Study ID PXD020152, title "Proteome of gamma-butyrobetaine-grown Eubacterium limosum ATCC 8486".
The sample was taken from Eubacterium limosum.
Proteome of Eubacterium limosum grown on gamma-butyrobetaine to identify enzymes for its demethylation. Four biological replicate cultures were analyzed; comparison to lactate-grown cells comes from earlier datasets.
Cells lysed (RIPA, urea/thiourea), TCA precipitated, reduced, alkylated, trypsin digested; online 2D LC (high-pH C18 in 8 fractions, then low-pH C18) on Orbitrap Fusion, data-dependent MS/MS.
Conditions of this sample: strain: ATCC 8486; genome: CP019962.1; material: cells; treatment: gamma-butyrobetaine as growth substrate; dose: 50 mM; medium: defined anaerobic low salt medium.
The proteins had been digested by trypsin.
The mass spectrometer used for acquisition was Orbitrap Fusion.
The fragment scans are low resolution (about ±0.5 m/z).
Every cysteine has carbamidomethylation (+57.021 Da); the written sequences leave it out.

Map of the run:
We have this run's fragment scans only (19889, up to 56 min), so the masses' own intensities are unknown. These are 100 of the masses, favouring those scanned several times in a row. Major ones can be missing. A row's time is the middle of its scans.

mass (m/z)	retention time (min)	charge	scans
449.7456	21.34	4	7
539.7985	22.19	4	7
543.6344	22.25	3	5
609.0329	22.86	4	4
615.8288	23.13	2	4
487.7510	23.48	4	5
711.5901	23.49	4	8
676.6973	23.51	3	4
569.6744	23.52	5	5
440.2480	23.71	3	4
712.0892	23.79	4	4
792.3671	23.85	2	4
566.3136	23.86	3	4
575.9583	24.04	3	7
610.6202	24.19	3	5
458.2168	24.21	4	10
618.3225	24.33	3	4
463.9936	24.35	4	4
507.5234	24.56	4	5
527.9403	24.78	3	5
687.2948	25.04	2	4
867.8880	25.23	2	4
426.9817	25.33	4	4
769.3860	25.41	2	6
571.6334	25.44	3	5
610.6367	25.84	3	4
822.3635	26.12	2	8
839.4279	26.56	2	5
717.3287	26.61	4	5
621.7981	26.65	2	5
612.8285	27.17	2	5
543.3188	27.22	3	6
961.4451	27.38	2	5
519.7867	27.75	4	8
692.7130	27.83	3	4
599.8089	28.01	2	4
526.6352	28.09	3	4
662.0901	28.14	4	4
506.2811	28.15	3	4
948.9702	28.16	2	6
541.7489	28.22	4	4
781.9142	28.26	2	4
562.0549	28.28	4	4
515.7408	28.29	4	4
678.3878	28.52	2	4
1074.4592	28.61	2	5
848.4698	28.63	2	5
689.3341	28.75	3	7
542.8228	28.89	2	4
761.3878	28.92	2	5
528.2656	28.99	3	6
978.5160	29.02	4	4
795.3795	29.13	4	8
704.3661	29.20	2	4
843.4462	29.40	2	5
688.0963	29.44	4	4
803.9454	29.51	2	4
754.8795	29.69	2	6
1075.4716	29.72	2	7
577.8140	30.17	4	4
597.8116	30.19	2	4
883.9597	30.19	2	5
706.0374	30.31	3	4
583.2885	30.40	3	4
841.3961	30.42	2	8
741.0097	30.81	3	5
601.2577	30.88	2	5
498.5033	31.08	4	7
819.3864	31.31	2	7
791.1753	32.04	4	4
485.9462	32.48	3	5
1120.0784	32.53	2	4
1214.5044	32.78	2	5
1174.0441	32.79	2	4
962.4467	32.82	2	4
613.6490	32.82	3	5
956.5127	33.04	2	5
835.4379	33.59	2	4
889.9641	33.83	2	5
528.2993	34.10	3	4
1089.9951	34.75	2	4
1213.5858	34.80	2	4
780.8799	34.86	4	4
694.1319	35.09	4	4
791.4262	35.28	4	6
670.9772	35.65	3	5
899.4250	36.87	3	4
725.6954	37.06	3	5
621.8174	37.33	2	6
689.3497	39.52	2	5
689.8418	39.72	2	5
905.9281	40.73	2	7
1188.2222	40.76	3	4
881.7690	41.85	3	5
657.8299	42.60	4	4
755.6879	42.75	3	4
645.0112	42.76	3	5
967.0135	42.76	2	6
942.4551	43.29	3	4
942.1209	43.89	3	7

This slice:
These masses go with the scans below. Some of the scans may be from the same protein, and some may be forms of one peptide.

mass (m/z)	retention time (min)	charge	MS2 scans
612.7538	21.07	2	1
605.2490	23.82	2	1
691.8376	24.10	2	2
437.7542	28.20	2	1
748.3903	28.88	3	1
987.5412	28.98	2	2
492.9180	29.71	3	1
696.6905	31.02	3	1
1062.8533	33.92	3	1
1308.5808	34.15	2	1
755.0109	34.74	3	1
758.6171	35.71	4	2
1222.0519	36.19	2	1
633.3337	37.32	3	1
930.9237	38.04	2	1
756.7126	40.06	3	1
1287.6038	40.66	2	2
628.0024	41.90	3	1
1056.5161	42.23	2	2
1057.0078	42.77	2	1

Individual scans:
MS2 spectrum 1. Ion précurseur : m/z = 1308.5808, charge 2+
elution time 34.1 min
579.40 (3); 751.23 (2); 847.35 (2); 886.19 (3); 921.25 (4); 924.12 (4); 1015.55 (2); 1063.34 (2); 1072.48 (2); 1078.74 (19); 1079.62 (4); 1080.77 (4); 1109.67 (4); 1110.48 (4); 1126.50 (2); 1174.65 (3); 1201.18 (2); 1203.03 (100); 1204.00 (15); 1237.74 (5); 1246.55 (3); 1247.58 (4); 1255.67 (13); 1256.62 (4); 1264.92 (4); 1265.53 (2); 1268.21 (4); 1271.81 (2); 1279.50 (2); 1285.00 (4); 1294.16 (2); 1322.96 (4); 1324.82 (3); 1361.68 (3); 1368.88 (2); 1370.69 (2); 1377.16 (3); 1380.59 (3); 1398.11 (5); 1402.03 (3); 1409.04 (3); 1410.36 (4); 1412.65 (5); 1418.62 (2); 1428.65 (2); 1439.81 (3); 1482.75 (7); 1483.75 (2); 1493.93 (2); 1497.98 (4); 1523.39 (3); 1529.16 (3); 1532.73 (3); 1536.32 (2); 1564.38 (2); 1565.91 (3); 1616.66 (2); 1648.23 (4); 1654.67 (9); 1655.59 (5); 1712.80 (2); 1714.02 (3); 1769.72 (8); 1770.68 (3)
Call: GGPIFDMEDGDMEIGMGIHGEPGVR
Est. probability: 90%
Alternative assignments: none
Source protein: PTS-dependent dihydroxyacetone kinase, dihydroxyacetone-binding subunit DhaK (dhaK_4, A0A6N3ECA4)
Fragment ions: y22^2 at 1203.03, y16 at 1654.67, y17 at 1769.72, y14 at 1482.75, y16 isotope at 1655.59, y11 at 1109.67, y11 isotope at 1110.48, y9 at 921.25, y17 isotope at 1770.68, y7 at 751.23, y14 isotope at 1483.75, b12 at 1265.53

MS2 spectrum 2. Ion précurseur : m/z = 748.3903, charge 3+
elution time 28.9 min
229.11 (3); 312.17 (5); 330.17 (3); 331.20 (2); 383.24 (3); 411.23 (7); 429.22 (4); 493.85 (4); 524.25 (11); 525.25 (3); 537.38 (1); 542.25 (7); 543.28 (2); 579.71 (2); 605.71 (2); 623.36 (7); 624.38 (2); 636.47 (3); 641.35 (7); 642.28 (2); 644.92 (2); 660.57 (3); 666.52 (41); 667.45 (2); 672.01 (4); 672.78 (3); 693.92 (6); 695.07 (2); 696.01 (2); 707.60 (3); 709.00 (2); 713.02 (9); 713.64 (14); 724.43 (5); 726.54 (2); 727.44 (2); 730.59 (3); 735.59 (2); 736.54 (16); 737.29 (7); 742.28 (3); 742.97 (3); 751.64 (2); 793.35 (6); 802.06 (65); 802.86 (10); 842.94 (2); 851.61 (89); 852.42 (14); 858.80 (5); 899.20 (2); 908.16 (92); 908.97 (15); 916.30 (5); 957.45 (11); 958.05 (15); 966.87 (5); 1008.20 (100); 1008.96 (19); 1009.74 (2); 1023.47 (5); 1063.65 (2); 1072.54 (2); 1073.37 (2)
Call: VETVLVTDDVVSSENIPDRR
Est. probability: 99%
Alternative assignments: none
Source protein: PTS-dependent dihydroxyacetone kinase, dihydroxyacetone-binding subunit DhaK (dhaK_4, A0A6N3ECA4)
Fragment ions: y18^2 at 1008.20, y16^2 at 908.16, y15^2 at 851.61, y14^2 at 802.06, y18-18^3 at 666.52, y17^2 or b18^2 at 957.45, b5-18 at 524.25, b4-18 at 411.23, b6-18 at 623.36, b5 at 542.25, b6 at 641.35, y12^2 at 693.92, b3-18 at 312.17, b7-18 at 724.43, b2 at 229.11, y11^2 at 636.47, b3 at 330.17, y19^2 at 1072.54, b6-18 isotope at 624.38, b6 isotope at 642.28

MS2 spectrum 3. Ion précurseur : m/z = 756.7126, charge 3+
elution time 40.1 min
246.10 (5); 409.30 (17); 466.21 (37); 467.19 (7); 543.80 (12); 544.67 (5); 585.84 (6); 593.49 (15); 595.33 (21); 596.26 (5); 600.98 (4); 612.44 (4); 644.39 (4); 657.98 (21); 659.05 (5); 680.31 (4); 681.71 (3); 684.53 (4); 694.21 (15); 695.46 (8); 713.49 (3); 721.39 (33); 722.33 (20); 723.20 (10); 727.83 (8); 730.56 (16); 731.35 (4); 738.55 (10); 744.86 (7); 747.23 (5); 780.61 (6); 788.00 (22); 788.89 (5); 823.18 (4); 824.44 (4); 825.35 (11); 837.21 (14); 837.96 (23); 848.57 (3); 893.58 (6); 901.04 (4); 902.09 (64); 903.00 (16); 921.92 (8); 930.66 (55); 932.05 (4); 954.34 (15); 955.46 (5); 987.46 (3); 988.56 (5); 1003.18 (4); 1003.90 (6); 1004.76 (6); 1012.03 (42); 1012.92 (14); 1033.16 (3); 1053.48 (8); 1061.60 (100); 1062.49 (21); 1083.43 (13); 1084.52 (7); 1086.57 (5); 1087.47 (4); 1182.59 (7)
Call: RLINDPYDVVEEMVEGYVK
Est. probability: 99%
Alternative assignments: none
Source protein: PTS-dependent dihydroxyacetone kinase, dihydroxyacetone-binding subunit DhaK (dhaK_4, A0A6N3ECA4)
Fragment ions: b18^2 at 1061.60, b15^2 at 902.09, b16^2 at 930.66, b17^2 at 1012.03, y4 at 466.21, b13^2 at 788.00, y5 at 595.33, b11^2 at 657.98, y3 at 409.30, y6 at 694.21, b10^2 at 593.49, y8 at 954.34, b14^2 at 837.21, y9 at 1083.43, b9^2 at 543.80, y7 at 825.35, b16-17^2 or b16-18^2 at 921.92, y9 isotope at 1084.52, y10 at 1182.59, y4 isotope at 467.19, b9 at 1086.57, y8 isotope at 955.46, y5 isotope at 596.26, y2 at 246.10, b5 at 612.44, b9 isotope at 1087.47, b8 at 987.46

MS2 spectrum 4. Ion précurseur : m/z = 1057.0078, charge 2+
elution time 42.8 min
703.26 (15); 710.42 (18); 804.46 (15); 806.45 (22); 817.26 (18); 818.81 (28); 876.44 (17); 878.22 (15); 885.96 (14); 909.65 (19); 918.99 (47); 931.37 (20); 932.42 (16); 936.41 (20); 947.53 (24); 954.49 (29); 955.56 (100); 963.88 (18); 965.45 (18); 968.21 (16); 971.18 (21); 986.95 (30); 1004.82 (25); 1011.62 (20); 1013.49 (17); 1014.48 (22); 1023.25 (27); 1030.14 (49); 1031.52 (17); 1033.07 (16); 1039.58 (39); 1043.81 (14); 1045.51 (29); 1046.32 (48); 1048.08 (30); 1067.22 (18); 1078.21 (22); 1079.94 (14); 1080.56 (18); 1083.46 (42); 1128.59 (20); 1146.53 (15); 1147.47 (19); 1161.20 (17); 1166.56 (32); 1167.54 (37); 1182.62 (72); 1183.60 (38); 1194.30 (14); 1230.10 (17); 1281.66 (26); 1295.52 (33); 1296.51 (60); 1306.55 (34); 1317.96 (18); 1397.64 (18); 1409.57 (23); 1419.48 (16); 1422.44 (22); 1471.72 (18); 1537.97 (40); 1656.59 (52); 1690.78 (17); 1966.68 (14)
Compared with scan 3, the neutral mass is about 155.11 Da lighter. The peaks in common include that scan's y8, y9 and y10. Moved by the same mass: scan 3's b9 to 931.37 (b8 here).
Call: LIN[Deamidated]DPYDVVEEMVEGYVK
Est. probability: 85%
Alternative assignments: none
Source protein: PTS-dependent dihydroxyacetone kinase, dihydroxyacetone-binding subunit DhaK (dhaK_4, A0A6N3ECA4)
Fragment ions: y10 at 1182.62, y14 at 1656.59, y9 at 1083.46, y10 isotope at 1183.60, precursor-18^2 at 1048.08, y8 at 954.49, y11 at 1281.66, b8 at 931.37, y8-18 at 936.41, b9-17 at 1013.49, b12 at 1419.48, b8 isotope at 932.42, a7 at 804.46

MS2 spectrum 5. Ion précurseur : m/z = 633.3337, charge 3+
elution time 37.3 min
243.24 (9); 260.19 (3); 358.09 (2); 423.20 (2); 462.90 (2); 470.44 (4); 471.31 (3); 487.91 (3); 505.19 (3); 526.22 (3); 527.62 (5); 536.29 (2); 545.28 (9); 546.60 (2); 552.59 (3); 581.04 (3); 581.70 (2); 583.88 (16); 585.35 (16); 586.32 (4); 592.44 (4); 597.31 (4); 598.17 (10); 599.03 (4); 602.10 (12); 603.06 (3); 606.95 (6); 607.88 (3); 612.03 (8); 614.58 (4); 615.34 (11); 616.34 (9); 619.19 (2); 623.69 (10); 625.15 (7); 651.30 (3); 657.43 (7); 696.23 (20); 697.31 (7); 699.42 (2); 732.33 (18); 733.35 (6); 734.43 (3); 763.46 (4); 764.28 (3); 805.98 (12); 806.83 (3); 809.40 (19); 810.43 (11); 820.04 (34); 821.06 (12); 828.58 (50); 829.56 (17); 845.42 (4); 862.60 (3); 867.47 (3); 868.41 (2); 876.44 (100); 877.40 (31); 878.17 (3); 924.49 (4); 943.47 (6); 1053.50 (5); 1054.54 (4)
Call: IEPADAVIDEIM[Oxidation]DPILK
Est. probability: 99%
Alternative assignments: none
Source protein: PTS-dependent dihydroxyacetone kinase, dihydroxyacetone-binding subunit DhaK (dhaK_4, A0A6N3ECA4)
Fragment ions: b16^2 at 876.44, y15^2 at 828.58, b15^2 at 820.04, b7 at 696.23, b8 at 809.40, y6 at 732.33, b11^2 at 583.88, y5 at 585.35, y10^2 at 602.10, b8 isotope at 810.43, y9^2 at 545.28, b2 or y2-17 at 243.24, b12^2 at 657.43, b7 isotope at 697.31, y6 isotope at 733.35, b10 at 1053.50, b6 at 597.31, y7 at 845.42, b14^2 at 763.46, y5 isotope at 586.32, y4 at 470.44, b10 isotope at 1054.54, b9 at 924.49, y2 at 260.19, y8^2 at 487.91, b5 at 526.22, y11^2 at 651.30, y7^2 at 423.20

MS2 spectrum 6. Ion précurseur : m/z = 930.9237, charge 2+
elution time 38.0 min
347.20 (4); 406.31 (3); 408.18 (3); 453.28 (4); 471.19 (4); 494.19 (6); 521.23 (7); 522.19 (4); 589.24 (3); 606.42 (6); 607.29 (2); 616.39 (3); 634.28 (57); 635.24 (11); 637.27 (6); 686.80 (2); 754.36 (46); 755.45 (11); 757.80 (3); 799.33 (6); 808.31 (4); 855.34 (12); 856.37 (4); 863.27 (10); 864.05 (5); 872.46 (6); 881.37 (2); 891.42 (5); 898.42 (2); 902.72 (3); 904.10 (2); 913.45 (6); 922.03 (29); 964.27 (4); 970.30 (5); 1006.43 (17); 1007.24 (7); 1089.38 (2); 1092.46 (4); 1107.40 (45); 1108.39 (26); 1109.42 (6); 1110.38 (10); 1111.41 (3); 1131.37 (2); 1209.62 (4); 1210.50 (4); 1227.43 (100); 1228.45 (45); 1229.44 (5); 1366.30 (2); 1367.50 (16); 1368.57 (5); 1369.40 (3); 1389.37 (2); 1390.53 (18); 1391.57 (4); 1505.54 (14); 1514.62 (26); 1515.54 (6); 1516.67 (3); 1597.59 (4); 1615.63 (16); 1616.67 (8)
Call: ELLDYPCDTPYFTQV
Est. probability: 99%
Alternative assignments: none
Source protein: PTS-dependent dihydroxyacetone kinase, dihydroxyacetone-binding subunit DhaK (dhaK_4, A0A6N3ECA4)
Fragment ions: y10 at 1227.43, b5 at 634.28, y6 at 754.36, b9 at 1107.40, y10 isotope at 1228.45, precursor-18^2 at 922.03, b12 at 1514.62, b9 isotope at 1108.39, y11 at 1390.53, b8 at 1006.43, b13 at 1615.63, b11 at 1367.50, y12 at 1505.54, y7 at 855.34, y6 isotope at 755.45, b5 isotope at 635.24, a7 at 863.27, b13 isotope at 1616.67, b8 isotope at 1007.24, y4 at 494.19, b12 isotope at 1515.54, b7 at 891.42, y8 at 970.30, b11 isotope at 1368.57, y7 isotope at 856.37, b4 at 471.19, b13-18 at 1597.59, y11 isotope at 1391.57, b4-18 at 453.28, y3 at 347.20, b9-18 at 1089.38

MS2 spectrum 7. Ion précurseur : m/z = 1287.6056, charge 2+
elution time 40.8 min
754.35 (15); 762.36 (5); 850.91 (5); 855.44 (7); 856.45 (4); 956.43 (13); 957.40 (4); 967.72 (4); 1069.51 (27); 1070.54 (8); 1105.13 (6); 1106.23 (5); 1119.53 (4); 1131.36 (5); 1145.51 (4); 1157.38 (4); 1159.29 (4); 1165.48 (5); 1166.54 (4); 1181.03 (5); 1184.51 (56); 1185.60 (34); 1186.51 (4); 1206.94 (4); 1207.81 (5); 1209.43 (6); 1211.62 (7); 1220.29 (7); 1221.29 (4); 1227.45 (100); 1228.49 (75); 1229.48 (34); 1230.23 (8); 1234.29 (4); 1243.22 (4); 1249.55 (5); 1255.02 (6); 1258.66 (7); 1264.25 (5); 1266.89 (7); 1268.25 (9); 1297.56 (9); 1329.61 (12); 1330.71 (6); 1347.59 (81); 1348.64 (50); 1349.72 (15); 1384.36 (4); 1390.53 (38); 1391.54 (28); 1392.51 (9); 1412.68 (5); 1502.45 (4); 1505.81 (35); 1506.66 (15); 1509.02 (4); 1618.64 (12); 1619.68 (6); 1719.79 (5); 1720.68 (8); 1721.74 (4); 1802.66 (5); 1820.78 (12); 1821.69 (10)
Against scan 6, this peptide measures about 713.36 Da heavier. The peaks in common include scan 6's y6, y7, y10, y11 and y12. Shifted by that mass: that scan's b4 to 1184.51 (b10 here), b5 to 1347.59 (b11 here), b8 to 1719.79 (b14 here), b9 to 1820.78 (b15 here).
Call: LDDELKELLDYPCDTPYFTQV
Est. probability: 90%
Alternative assignments: none
Source protein: PTS-dependent dihydroxyacetone kinase, dihydroxyacetone-binding subunit DhaK (dhaK_4, A0A6N3ECA4)
Fragment ions: y10 at 1227.45, b11 at 1347.59, y10 isotope at 1228.49, b10 at 1184.51, b11 isotope at 1348.64, y11 at 1390.53, y12 at 1505.81, b10 isotope at 1185.60, y11 isotope at 1391.54, b9 at 1069.51, y12 isotope at 1506.66, y6 at 754.35, b8 at 956.43, b15 at 1820.78, b11-18 at 1329.61, y13 at 1618.64, b15 isotope at 1821.69, b9 isotope at 1070.54, y7 at 855.44, y10-18 at 1209.43, y13 isotope at 1619.68, b15-18 at 1802.66, b14 at 1719.79, y7 isotope at 856.45, b8 isotope at 957.40

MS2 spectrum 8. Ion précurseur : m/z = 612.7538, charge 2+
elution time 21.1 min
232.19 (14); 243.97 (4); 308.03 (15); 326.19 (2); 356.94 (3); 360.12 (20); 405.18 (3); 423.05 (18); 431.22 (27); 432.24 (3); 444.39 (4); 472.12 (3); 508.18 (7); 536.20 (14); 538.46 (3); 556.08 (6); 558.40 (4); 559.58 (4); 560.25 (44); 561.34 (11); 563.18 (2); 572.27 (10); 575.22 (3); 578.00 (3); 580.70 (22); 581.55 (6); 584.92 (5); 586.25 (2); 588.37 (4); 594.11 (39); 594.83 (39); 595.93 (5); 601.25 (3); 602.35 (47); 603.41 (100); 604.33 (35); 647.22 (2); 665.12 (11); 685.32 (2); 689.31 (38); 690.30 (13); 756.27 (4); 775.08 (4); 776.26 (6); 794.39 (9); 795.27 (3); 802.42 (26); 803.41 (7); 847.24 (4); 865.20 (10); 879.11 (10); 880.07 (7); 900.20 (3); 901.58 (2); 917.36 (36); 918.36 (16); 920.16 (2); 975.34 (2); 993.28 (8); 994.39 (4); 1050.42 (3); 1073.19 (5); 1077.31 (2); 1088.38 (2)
Call: M[Oxidation]CDLEEAQGR
Est. probability: 99%
Alternative assignments: none
Source protein: PTS-dependent dihydroxyacetone kinase, dihydroxyacetone-binding subunit DhaK (dhaK_4, A0A6N3ECA4)
Fragment ions: precursor-18^2 at 603.41, y5 at 560.25, y6 at 689.31, y8 at 917.36, y4 at 431.22, y7 at 802.42, y3 at 360.12, b3 at 423.05, y8 isotope at 918.36, b2 at 308.03, y2 at 232.19, b4 at 536.20, y6 isotope at 690.30, b5 at 665.12, y5 isotope at 561.34, b7 at 865.20, b6 at 794.39, b8 at 993.28, y7 isotope at 803.41, a4 at 508.18, b6-18 at 776.26, b8 isotope at 994.39, b7-18 at 847.24, b3-18 at 405.18, y4 isotope at 432.24, b9 at 1050.42, b6 isotope at 795.27, b8-18 at 975.34, b5-18 at 647.22

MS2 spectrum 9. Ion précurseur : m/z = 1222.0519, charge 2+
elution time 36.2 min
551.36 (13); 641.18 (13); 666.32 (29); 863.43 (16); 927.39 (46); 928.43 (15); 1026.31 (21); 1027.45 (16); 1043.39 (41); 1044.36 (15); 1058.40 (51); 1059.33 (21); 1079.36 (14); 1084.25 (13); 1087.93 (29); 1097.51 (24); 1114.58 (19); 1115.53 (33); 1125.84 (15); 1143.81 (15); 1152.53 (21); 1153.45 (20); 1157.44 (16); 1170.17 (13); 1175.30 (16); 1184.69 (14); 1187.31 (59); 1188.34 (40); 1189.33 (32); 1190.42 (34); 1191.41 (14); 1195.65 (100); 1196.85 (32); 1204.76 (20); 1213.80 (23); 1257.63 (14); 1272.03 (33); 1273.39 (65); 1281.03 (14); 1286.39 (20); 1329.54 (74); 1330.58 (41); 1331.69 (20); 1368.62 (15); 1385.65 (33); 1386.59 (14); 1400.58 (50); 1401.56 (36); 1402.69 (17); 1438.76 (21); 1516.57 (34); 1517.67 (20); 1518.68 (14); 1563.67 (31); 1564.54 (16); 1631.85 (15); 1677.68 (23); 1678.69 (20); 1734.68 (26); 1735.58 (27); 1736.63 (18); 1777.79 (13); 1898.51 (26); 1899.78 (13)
Call: GVIYLYGNYAGDVMNFDM[Oxidation]GAEK
Est. probability: 99%
Alternative assignments: none
Source protein: PTS-dependent dihydroxyacetone kinase, dihydroxyacetone-binding subunit DhaK (dhaK_4, A0A6N3ECA4)
Fragment ions: y12 at 1329.54, y9 at 1058.40, y13 at 1400.58, y8 at 927.39, y12 isotope at 1330.58, b9 at 1043.39, y13 isotope at 1401.56, b14 at 1516.57, b13 at 1385.65, y14 at 1563.67, y19^2 at 1087.93, y6 at 666.32, y16 isotope at 1735.58, y16 at 1734.68, b10-17 at 1097.51, y15 at 1677.68, y9 isotope at 1059.33, b14 isotope at 1517.67, y15 isotope at 1678.69, b10 at 1114.58, b8-17 at 863.43, y10 at 1157.44, y14 isotope at 1564.54, b9 isotope at 1044.36, y8 isotope at 928.43, b13-17 at 1368.62, y21-18^2 at 1184.69, b13 isotope at 1386.59, b16 at 1777.79, y5 at 551.36

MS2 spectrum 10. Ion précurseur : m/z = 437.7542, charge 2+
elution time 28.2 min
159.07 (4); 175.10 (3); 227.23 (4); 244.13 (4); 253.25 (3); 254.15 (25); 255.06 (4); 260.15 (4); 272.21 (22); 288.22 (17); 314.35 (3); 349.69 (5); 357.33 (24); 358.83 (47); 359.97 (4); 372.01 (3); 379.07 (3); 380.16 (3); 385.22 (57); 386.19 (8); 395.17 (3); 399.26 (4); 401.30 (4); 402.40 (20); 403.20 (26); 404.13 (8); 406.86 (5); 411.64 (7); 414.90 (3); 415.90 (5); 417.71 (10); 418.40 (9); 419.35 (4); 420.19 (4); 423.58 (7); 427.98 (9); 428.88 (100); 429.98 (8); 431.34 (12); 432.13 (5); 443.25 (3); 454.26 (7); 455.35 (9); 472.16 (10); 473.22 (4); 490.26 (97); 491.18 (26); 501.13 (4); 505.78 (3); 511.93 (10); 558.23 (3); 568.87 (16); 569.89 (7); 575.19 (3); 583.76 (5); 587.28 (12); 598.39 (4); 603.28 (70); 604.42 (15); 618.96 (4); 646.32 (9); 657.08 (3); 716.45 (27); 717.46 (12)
Call: ASLLSDIR
Est. probability: 99%
Alternative assignments: none
Source protein: MurR/RpiR family transcriptional regulator (B2M23_03395, A0AAC9QS02)
Fragment ions: precursor-18^2 at 428.88, y4 at 490.26, y5 at 603.28, b4 at 385.22, y6^2 at 358.83, y6 at 716.45, y3 at 403.20, y4 isotope at 491.18, b3-18 at 254.15, b3 at 272.21, y7^2 at 402.40, y2 at 288.22, y5 isotope at 604.42, y6 isotope at 717.46, b6 at 587.28, b5 or y4-18 at 472.16, y3 isotope at 404.13, b5-18 at 454.26, a3 at 244.13, b2 at 159.07, y1 at 175.10

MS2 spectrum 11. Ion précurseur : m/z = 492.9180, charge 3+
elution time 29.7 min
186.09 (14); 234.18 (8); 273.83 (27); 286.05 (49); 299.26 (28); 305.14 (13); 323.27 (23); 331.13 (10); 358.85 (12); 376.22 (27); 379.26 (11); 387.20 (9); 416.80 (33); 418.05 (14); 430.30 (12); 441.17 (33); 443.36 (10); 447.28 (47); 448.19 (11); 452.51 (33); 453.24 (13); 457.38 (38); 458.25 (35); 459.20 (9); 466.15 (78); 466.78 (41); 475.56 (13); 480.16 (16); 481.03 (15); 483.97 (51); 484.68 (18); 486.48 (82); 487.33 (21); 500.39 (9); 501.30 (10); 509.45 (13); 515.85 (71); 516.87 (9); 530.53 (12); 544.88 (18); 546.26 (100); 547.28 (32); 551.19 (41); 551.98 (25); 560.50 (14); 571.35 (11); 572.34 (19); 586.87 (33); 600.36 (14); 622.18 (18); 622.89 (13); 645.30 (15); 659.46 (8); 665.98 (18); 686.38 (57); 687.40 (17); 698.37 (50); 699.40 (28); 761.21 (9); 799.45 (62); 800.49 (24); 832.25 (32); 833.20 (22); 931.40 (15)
Call: AAM[Oxidation]GADLDAVVAAASK
Est. probability: 99%
Alternative assignments: none
Source protein: PTS-dependent dihydroxyacetone kinase, dihydroxyacetone-binding subunit DhaK (dhaK_4, A0A6N3ECA4)
Fragment ions: y6 at 546.26, b10^2 at 466.15, b11^2 at 515.85, y5 at 447.28, b12^2 at 551.19, b10-18^2 at 457.38, b13^2 at 586.87, b9 at 832.25, y6 isotope at 547.28, y4 at 376.22, y6^2 at 273.83, b9 isotope at 833.20, b15^2 at 665.98, b10 at 931.40, y7 at 645.30, b5 at 418.05, y3 at 305.14, y8^2 at 358.85, y11^2 at 530.53, y5 isotope at 448.19, b8 at 761.21, y2 at 234.18

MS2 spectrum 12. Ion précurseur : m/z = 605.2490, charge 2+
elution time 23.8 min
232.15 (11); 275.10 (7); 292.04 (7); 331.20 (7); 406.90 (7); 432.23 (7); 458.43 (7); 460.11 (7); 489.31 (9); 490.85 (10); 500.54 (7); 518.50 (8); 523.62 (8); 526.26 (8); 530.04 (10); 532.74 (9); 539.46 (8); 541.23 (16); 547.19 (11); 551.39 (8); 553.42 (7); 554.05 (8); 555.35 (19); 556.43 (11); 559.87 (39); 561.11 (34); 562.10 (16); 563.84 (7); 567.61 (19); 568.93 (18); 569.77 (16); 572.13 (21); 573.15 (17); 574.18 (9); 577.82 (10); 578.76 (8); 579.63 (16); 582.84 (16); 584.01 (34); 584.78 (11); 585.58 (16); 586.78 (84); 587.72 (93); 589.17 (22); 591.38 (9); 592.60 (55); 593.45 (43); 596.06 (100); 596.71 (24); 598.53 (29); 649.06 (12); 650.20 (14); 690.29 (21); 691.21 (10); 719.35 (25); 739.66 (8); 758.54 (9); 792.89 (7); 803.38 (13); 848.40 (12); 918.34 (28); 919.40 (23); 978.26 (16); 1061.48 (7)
Call: MCDLEEAQ[Deamidated]GR
Est. probability: 98%
Alternative assignments: none
Source protein: PTS-dependent dihydroxyacetone kinase, dihydroxyacetone-binding subunit DhaK (dhaK_4, A0A6N3ECA4)
Fragment ions: precursor-18^2 at 596.06, y8 at 918.34, y6 at 690.29, b8 at 978.26, y7 at 803.38, b5 at 649.06, y2 at 232.15, y6 isotope at 691.21, y4 at 432.23, b2 at 292.04, b3 at 406.90, y9-17 at 1061.48

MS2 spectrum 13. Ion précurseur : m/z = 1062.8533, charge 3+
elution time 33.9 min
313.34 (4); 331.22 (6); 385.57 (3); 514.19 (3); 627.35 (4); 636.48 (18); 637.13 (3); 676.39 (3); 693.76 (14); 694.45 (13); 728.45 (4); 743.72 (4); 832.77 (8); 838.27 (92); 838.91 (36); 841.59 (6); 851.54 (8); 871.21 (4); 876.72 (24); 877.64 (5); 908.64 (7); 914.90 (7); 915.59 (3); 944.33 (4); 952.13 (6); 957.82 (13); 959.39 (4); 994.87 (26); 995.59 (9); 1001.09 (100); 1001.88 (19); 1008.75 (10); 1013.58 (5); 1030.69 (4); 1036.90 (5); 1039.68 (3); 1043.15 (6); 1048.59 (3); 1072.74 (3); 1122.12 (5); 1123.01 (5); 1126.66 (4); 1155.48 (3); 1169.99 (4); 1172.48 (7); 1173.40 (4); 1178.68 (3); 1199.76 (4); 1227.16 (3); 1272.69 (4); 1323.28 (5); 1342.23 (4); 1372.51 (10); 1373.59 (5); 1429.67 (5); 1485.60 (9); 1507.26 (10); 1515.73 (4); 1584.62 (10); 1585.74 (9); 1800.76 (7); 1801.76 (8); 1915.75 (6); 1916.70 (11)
Relative to scan 2, the neutral mass is about 943.39 Da heavier. The peaks in common include scan 2's y11^2, y12^2, y15^2 and y19^2. Shifted by that mass: that scan's b5 to 1485.60 (b13 here), b6 to 1584.62 (b14 here).
Call: ADEEDDIRVETVLVTDDVVSSENIPDRR
Est. probability: 90%
Alternative assignments: none
Source protein: PTS-dependent dihydroxyacetone kinase, dihydroxyacetone-binding subunit DhaK (dhaK_4, A0A6N3ECA4)
Fragment ions: y26^3 at 1001.09, y22^3 at 838.27, y26-18^3 at 994.87, y23^3 at 876.72, y11^2 at 636.48, y12^2 at 693.76, y25^3 or y17^2 at 957.82, b14 at 1584.62, b12 at 1372.51, b13 at 1485.60, b14 isotope at 1585.74, y15^2 at 851.54, b16 isotope at 1801.76, b16 at 1800.76, y2 at 331.22, b17 at 1915.75, b12 isotope at 1373.59, y20^2 at 1122.12, b8 at 944.33, y19^2 at 1072.74, b19-18^2 at 1048.59, b11^2 at 637.13

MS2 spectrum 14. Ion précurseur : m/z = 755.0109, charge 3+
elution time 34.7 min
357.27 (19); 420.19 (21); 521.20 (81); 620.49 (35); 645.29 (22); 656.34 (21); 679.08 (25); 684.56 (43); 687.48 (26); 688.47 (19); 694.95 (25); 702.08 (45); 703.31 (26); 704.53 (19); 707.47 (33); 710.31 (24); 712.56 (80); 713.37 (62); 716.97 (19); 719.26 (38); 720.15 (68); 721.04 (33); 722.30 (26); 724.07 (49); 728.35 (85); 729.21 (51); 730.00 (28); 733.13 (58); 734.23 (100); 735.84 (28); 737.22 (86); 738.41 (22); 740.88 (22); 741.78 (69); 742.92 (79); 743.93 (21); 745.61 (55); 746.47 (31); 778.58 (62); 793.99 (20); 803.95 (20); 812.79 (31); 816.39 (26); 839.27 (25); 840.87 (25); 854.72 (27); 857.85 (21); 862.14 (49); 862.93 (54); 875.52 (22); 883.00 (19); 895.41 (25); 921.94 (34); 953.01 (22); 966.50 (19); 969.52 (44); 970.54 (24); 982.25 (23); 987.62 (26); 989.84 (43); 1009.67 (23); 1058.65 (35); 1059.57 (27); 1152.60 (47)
Call: ALVGPFACSM[Oxidation]DMAGMSVTLCK selected as M+1
Est. probability: 50%
Alternative assignments: ALVGPFACSMDM[Oxidation]AGMSVTLCK selected as M+1 (prob. 40%)
Localization is not certain.
Source protein: PTS-dependent dihydroxyacetone kinase, dihydroxyacetone-binding subunit DhaK (dhaK_4, A0A6N3ECA4)
Fragment ions, assuming the first: y4 at 521.20, b15^2 at 778.58, y13^2 at 724.07, b19-18^2 at 969.52, b13^2 at 684.56, y18^2 at 989.84, y5 at 620.49, b20^2 at 1058.65, b18^2 at 921.94, y6 at 707.47, b8 at 816.39, y15^2 at 839.27, y8 at 895.41, b7 at 656.34, y3 at 420.19, y14^2 at 803.95, y9 at 966.50

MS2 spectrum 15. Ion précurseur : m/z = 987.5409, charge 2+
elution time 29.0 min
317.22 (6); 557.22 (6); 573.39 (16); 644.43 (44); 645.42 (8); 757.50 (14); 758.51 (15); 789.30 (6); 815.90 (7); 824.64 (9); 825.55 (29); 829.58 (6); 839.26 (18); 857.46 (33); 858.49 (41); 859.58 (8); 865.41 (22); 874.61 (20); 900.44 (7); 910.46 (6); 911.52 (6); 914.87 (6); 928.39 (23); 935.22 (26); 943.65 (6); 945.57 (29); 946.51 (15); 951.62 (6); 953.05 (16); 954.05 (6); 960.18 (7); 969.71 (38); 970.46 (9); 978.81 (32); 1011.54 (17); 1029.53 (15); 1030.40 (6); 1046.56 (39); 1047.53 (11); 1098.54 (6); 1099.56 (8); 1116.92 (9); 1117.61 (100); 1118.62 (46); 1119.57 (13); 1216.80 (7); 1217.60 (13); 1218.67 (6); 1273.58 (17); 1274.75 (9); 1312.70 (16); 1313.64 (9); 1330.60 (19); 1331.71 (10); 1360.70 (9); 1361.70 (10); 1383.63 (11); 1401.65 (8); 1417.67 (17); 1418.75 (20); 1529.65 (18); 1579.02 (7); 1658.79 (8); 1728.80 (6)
Call: ILVACGSGVATSTIAQQAVK
Est. probability: 99%
Alternative assignments: none
Source protein: PTS galactitol transporter subunit IIB (B2M23_10940, A0AAC9QUY7)
Fragment ions: y11 at 1117.61, y11 isotope at 1118.62, y6 at 644.43, y8 at 858.49, y10 at 1046.56, b9 at 857.46, precursor-18^2 at 978.81, y9 at 945.57, b10 at 928.39, y18^2 at 874.61, b14 at 1330.60, b16 at 1529.65, b9-18 at 839.26, y15 at 1417.67, b11-18 at 1011.54, y13 at 1273.58, b14-18 at 1312.70, y5 at 573.39, b8 at 758.51, y9 isotope at 946.51, b11 at 1029.53, y7 at 757.50, b13 at 1217.60, b15-18 at 1383.63, y10 isotope at 1047.53, b14 isotope at 1331.71, b14-18 isotope at 1313.64, y14 at 1360.70, y13 isotope at 1274.75, y6 isotope at 645.42, y8 isotope at 859.58, b15 at 1401.65, a10 at 900.44, y12 at 1216.80, y17-18^2 at 815.90, b5 at 557.22, b10-18 at 910.46, y16^2 at 789.30, b11 isotope at 1030.40, b13 isotope at 1218.67, y3 at 317.22, b12-18 at 1098.54, a9 at 829.58, b18 at 1728.80

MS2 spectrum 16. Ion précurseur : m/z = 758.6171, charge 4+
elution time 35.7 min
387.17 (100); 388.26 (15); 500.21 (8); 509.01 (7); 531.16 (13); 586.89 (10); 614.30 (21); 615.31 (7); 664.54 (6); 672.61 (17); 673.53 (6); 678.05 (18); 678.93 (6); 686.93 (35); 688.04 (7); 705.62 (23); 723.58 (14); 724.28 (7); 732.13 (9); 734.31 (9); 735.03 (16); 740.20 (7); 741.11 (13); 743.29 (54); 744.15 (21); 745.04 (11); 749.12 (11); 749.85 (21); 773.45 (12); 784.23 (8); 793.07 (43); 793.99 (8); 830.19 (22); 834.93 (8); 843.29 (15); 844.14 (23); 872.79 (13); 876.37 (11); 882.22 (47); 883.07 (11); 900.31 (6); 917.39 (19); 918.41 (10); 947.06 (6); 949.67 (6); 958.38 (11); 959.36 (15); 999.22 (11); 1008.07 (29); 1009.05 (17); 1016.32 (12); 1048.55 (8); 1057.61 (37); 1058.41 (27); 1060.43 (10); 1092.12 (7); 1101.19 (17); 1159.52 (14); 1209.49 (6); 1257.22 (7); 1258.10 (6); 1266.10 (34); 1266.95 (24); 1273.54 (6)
Call: ADEEDDIRVETVLVTDDVVSSENIPDR selected as M+1
Est. probability: 99%
Alternative assignments: none
Source protein: PTS-dependent dihydroxyacetone kinase, dihydroxyacetone-binding subunit DhaK (dhaK_4, A0A6N3ECA4)
Fragment ions: y3 at 387.17, y6 at 743.29, b14^2 at 793.07, b19^2 at 1057.61, b12^2 at 686.93, b23^2 at 1266.10, b18^2 at 1008.07, y15^2 or y7 at 830.19, y6 isotope at 744.15, y5 at 614.30, y8 at 917.39, b20^2 at 1101.19, y3 isotope at 388.26, b15^2 at 843.29, y9 at 1016.32, y14^2 at 773.45, b17^2 at 958.38, y8 isotope at 918.41, b10^2 at 586.89, b13-18^2 at 734.31, b19-18^2 at 1048.55, y4 at 500.21, y13^2 at 724.28, y5 isotope at 615.31, b23-18^2 at 1257.22, b20-18^2 at 1092.12, b11 at 1273.54, b22^2 at 1209.49

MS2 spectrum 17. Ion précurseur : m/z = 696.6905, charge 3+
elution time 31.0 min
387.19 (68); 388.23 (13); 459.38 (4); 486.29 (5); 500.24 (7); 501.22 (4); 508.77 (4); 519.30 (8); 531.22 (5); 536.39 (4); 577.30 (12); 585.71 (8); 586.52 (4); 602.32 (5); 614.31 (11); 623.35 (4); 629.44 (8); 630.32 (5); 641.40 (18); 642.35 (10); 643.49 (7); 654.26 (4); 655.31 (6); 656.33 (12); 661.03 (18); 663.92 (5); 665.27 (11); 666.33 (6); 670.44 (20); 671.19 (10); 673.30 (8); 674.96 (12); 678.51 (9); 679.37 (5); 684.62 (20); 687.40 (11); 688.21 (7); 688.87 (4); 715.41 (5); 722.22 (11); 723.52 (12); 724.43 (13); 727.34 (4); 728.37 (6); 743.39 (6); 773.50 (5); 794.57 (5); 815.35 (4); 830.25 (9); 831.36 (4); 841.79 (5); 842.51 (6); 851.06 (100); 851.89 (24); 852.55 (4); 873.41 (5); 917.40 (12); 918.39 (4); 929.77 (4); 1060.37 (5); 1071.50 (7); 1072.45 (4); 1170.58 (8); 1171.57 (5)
Call: VETVLVTDDVVSSENIPDR selected as M+1
Est. probability: 99%
Alternative assignments: none
Source protein: PTS-dependent dihydroxyacetone kinase, dihydroxyacetone-binding subunit DhaK (dhaK_4, A0A6N3ECA4)
Fragment ions: b16^2 at 851.06, y3 at 387.19, b6 at 641.40, y3 isotope at 388.23, b7-18 at 724.43, y8 at 917.40, b11-18^2 or b11-17^2 at 577.30, y5 at 614.31, b6 isotope at 642.35, y7 or y15^2 at 830.25, b11 at 1170.58, b12^2 at 629.44, b10 at 1071.50, y4 at 500.24, b14-18^2 at 728.37, y6 at 743.39, y14^2 at 773.50, b15^2 at 794.57, b11 isotope at 1171.57, b10 isotope at 1072.45, b6-18 at 623.35, y8 isotope at 918.39, b10^2 at 536.39, y9^2 at 508.77

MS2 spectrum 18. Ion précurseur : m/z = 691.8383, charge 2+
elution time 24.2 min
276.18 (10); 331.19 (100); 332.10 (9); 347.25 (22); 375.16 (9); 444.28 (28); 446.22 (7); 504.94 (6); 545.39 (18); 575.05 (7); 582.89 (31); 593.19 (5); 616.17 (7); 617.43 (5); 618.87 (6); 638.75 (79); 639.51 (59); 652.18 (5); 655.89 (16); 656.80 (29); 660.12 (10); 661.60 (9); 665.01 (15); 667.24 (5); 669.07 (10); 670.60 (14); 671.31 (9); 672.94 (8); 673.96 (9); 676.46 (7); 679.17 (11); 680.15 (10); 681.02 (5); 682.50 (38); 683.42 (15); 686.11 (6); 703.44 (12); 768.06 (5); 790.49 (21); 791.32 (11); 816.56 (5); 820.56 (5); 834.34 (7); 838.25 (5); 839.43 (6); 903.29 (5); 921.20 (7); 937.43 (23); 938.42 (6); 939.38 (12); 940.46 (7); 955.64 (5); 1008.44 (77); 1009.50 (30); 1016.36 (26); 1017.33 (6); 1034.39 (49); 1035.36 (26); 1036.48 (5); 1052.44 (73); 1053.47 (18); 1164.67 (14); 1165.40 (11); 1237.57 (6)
Call: SMGVAM[Oxidation]SSATLPSK
Est. probability: 99%
Alternative assignments: none
Source protein: PTS-dependent dihydroxyacetone kinase, dihydroxyacetone-binding subunit DhaK (dhaK_4, A0A6N3ECA4)
Fragment ions: y3 at 331.19, y10 at 1008.44, b11 at 1052.44, b11-18 at 1034.39, precursor-18^2 at 682.50, y12^2 at 582.89, y10 isotope at 1009.50, y4 at 444.28, b11-18 isotope at 1035.36, y9 at 937.43, a4 at 347.25, y8 at 790.49, y5 at 545.39, b11 isotope at 1053.47, y12 at 1164.67, b10 at 939.38, y7 at 703.44, y8 isotope at 791.32, b3 at 276.18, b4 at 375.16, b5 at 446.22, b10 isotope at 940.46, y9 isotope at 938.42, y10^2 at 504.94, b6 at 593.19, a7 at 652.18, b9 at 838.25

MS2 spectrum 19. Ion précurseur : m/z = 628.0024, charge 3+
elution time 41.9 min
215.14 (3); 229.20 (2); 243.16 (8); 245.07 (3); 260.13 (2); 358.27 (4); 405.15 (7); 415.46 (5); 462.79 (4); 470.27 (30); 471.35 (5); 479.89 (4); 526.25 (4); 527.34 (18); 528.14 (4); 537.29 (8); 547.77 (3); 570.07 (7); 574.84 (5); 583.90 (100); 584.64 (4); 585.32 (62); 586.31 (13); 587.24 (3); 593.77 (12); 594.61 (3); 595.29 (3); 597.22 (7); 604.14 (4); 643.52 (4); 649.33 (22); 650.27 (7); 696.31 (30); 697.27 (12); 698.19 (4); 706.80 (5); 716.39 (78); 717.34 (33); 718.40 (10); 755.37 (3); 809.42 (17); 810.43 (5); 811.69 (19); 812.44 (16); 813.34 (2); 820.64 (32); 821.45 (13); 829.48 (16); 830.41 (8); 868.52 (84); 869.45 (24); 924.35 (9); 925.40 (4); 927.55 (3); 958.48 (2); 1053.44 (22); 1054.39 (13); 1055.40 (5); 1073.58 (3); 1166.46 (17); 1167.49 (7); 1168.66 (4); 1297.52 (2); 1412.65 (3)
Against scan 5, this peptide measures about 15.99 Da lighter. Recurring here: that scan's b7, b8, b9, b10, b11^2, y2, y4 and y5. Moved by the same mass, divided by the ion's charge: scan 5's b12^2 to 649.33, b14^2 to 755.37, b16^2 to 868.52, y6 to 716.39, y7 to 829.48.
Call: IEPADAVIDEIMDPILK
Est. probability: 99%
Alternative assignments: none
Source protein: PTS-dependent dihydroxyacetone kinase, dihydroxyacetone-binding subunit DhaK (dhaK_4, A0A6N3ECA4)
Fragment ions: b11^2 at 583.90, b16^2 at 868.52, y6 at 716.39, y5 at 585.32, y6 isotope at 717.34, y15^2 at 820.64, b7 at 696.31, y4 at 470.27, b10 at 1053.44, b12^2 at 649.33, b15^2 or y15-18^2 at 811.69, b10^2 at 527.34, b11 at 1166.46, b8 at 809.42, y7 at 829.48, y5 isotope at 586.31, b10 isotope at 1054.39, b7 isotope at 697.27, y10^2 at 593.77, b9 at 924.35, y9^2 at 537.29, b2 or y2-17 at 243.16, y7 isotope at 830.41, b11 isotope at 1167.49, b6 at 597.22, b8^2 at 405.15, b13^2 at 706.80, b8 isotope at 810.43, y4 isotope at 471.35, b11-18^2 at 574.84, b9^2 at 462.79, b5 at 526.25, y11^2 at 643.52, b9 isotope at 925.40, y8^2 at 479.89, y9 at 1073.58, b13 at 1412.65, a2 at 215.14, b14^2 at 755.37, y2 at 260.13, y8 at 958.48, b12 at 1297.52

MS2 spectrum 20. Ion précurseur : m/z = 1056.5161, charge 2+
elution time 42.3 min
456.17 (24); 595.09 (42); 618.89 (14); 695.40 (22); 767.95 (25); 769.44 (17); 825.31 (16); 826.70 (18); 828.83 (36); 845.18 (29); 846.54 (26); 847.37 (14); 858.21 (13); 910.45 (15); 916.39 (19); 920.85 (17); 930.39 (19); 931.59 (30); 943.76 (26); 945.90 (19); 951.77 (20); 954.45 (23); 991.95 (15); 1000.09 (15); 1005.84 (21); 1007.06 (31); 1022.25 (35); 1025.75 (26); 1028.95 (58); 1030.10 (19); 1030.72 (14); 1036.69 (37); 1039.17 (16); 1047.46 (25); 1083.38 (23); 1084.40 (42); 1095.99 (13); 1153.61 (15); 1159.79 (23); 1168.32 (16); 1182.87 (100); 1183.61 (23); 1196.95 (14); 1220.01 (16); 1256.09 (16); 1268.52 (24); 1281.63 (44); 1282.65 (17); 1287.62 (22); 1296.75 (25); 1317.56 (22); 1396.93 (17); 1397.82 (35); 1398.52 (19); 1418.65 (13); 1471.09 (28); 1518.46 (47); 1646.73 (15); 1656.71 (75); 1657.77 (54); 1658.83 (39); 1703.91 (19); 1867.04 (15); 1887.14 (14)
Against scan 4, the neutral mass is about 0.98 Da lighter. Shared peaks include that scan's y8, y9, y11 and y14.
Call: LINDPYDVVEEMVEGYVK
Est. probability: 99%
Alternative assignments: none
Source protein: PTS-dependent dihydroxyacetone kinase, dihydroxyacetone-binding subunit DhaK (dhaK_4, A0A6N3ECA4)
Fragment ions: y14 at 1656.71, y14 isotope at 1657.77, y11 at 1281.63, y5 at 595.09, y14^2 at 828.83, precursor-18^2 at 1047.46, b4 at 456.17, y9 at 1083.38, y8 at 954.45, b11 at 1287.62, b8 at 930.39, y11 isotope at 1282.65, y7 at 825.31, y17^2 at 1000.09, b14 at 1646.73, b12 at 1418.65

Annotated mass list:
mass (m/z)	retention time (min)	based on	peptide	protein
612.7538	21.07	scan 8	M[Oxidation]CDLEEAQGR	PTS-dependent dihydroxyacetone kinase, dihydroxyacetone-binding subunit DhaK (A0A6N3ECA4)
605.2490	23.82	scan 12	MCDLEEAQ[Deamidated]GR	PTS-dependent dihydroxyacetone kinase, dihydroxyacetone-binding subunit DhaK (A0A6N3ECA4)
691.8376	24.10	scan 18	SMGVAM[Oxidation]SSATLPSK	PTS-dependent dihydroxyacetone kinase, dihydroxyacetone-binding subunit DhaK (A0A6N3ECA4)
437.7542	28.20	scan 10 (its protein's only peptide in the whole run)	ASLLSDIR	MurR/RpiR family transcriptional regulator (A0AAC9QS02) (rests on one peptide)
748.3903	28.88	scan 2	VETVLVTDDVVSSENIPDRR	PTS-dependent dihydroxyacetone kinase, dihydroxyacetone-binding subunit DhaK (A0A6N3ECA4)
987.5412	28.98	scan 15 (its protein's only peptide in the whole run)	ILVACGSGVATSTIAQQAVK	PTS galactitol transporter subunit IIB (A0AAC9QUY7) (rests on one peptide)
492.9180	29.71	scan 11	AAM[Oxidation]GADLDAVVAAASK	PTS-dependent dihydroxyacetone kinase, dihydroxyacetone-binding subunit DhaK (A0A6N3ECA4)
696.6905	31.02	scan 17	VETVLVTDDVVSSENIPDR selected as M+1	PTS-dependent dihydroxyacetone kinase, dihydroxyacetone-binding subunit DhaK (A0A6N3ECA4)
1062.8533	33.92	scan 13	ADEEDDIRVETVLVTDDVVSSENIPDRR	PTS-dependent dihydroxyacetone kinase, dihydroxyacetone-binding subunit DhaK (A0A6N3ECA4)
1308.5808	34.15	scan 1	GGPIFDMEDGDMEIGMGIHGEPGVR	PTS-dependent dihydroxyacetone kinase, dihydroxyacetone-binding subunit DhaK (A0A6N3ECA4)
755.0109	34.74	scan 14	ALVGPFACSM[Oxidation]DMAGMSVTLCK selected as M+1 (site uncertain)	PTS-dependent dihydroxyacetone kinase, dihydroxyacetone-binding subunit DhaK (A0A6N3ECA4)
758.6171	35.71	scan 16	ADEEDDIRVETVLVTDDVVSSENIPDR selected as M+1	PTS-dependent dihydroxyacetone kinase, dihydroxyacetone-binding subunit DhaK (A0A6N3ECA4)
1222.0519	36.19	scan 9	GVIYLYGNYAGDVMNFDM[Oxidation]GAEK	PTS-dependent dihydroxyacetone kinase, dihydroxyacetone-binding subunit DhaK (A0A6N3ECA4)
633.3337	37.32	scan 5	IEPADAVIDEIM[Oxidation]DPILK	PTS-dependent dihydroxyacetone kinase, dihydroxyacetone-binding subunit DhaK (A0A6N3ECA4)
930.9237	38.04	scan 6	ELLDYPCDTPYFTQV	PTS-dependent dihydroxyacetone kinase, dihydroxyacetone-binding subunit DhaK (A0A6N3ECA4)
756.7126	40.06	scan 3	RLINDPYDVVEEMVEGYVK	PTS-dependent dihydroxyacetone kinase, dihydroxyacetone-binding subunit DhaK (A0A6N3ECA4)
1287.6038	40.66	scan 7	LDDELKELLDYPCDTPYFTQV	PTS-dependent dihydroxyacetone kinase, dihydroxyacetone-binding subunit DhaK (A0A6N3ECA4)
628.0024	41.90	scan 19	IEPADAVIDEIMDPILK	PTS-dependent dihydroxyacetone kinase, dihydroxyacetone-binding subunit DhaK (A0A6N3ECA4)
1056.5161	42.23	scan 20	LINDPYDVVEEMVEGYVK	PTS-dependent dihydroxyacetone kinase, dihydroxyacetone-binding subunit DhaK (A0A6N3ECA4)
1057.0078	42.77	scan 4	LIN[Deamidated]DPYDVVEEMVEGYVK	PTS-dependent dihydroxyacetone kinase, dihydroxyacetone-binding subunit DhaK (A0A6N3ECA4)

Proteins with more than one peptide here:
- Scans 1, 2, 3, 4, 5, 6, 7, 8, 9, 11, 12, 13, 14, 16, 17, 18, 19 and 20: 15 peptides of PTS-dependent dihydroxyacetone kinase, dihydroxyacetone-binding subunit DhaK (dhaK_4, A0A6N3ECA4). These scans cover residues 5-23, 31-40, 105-154, 170-185, 192-230, 234-250 and 296-337 of its 338 residues.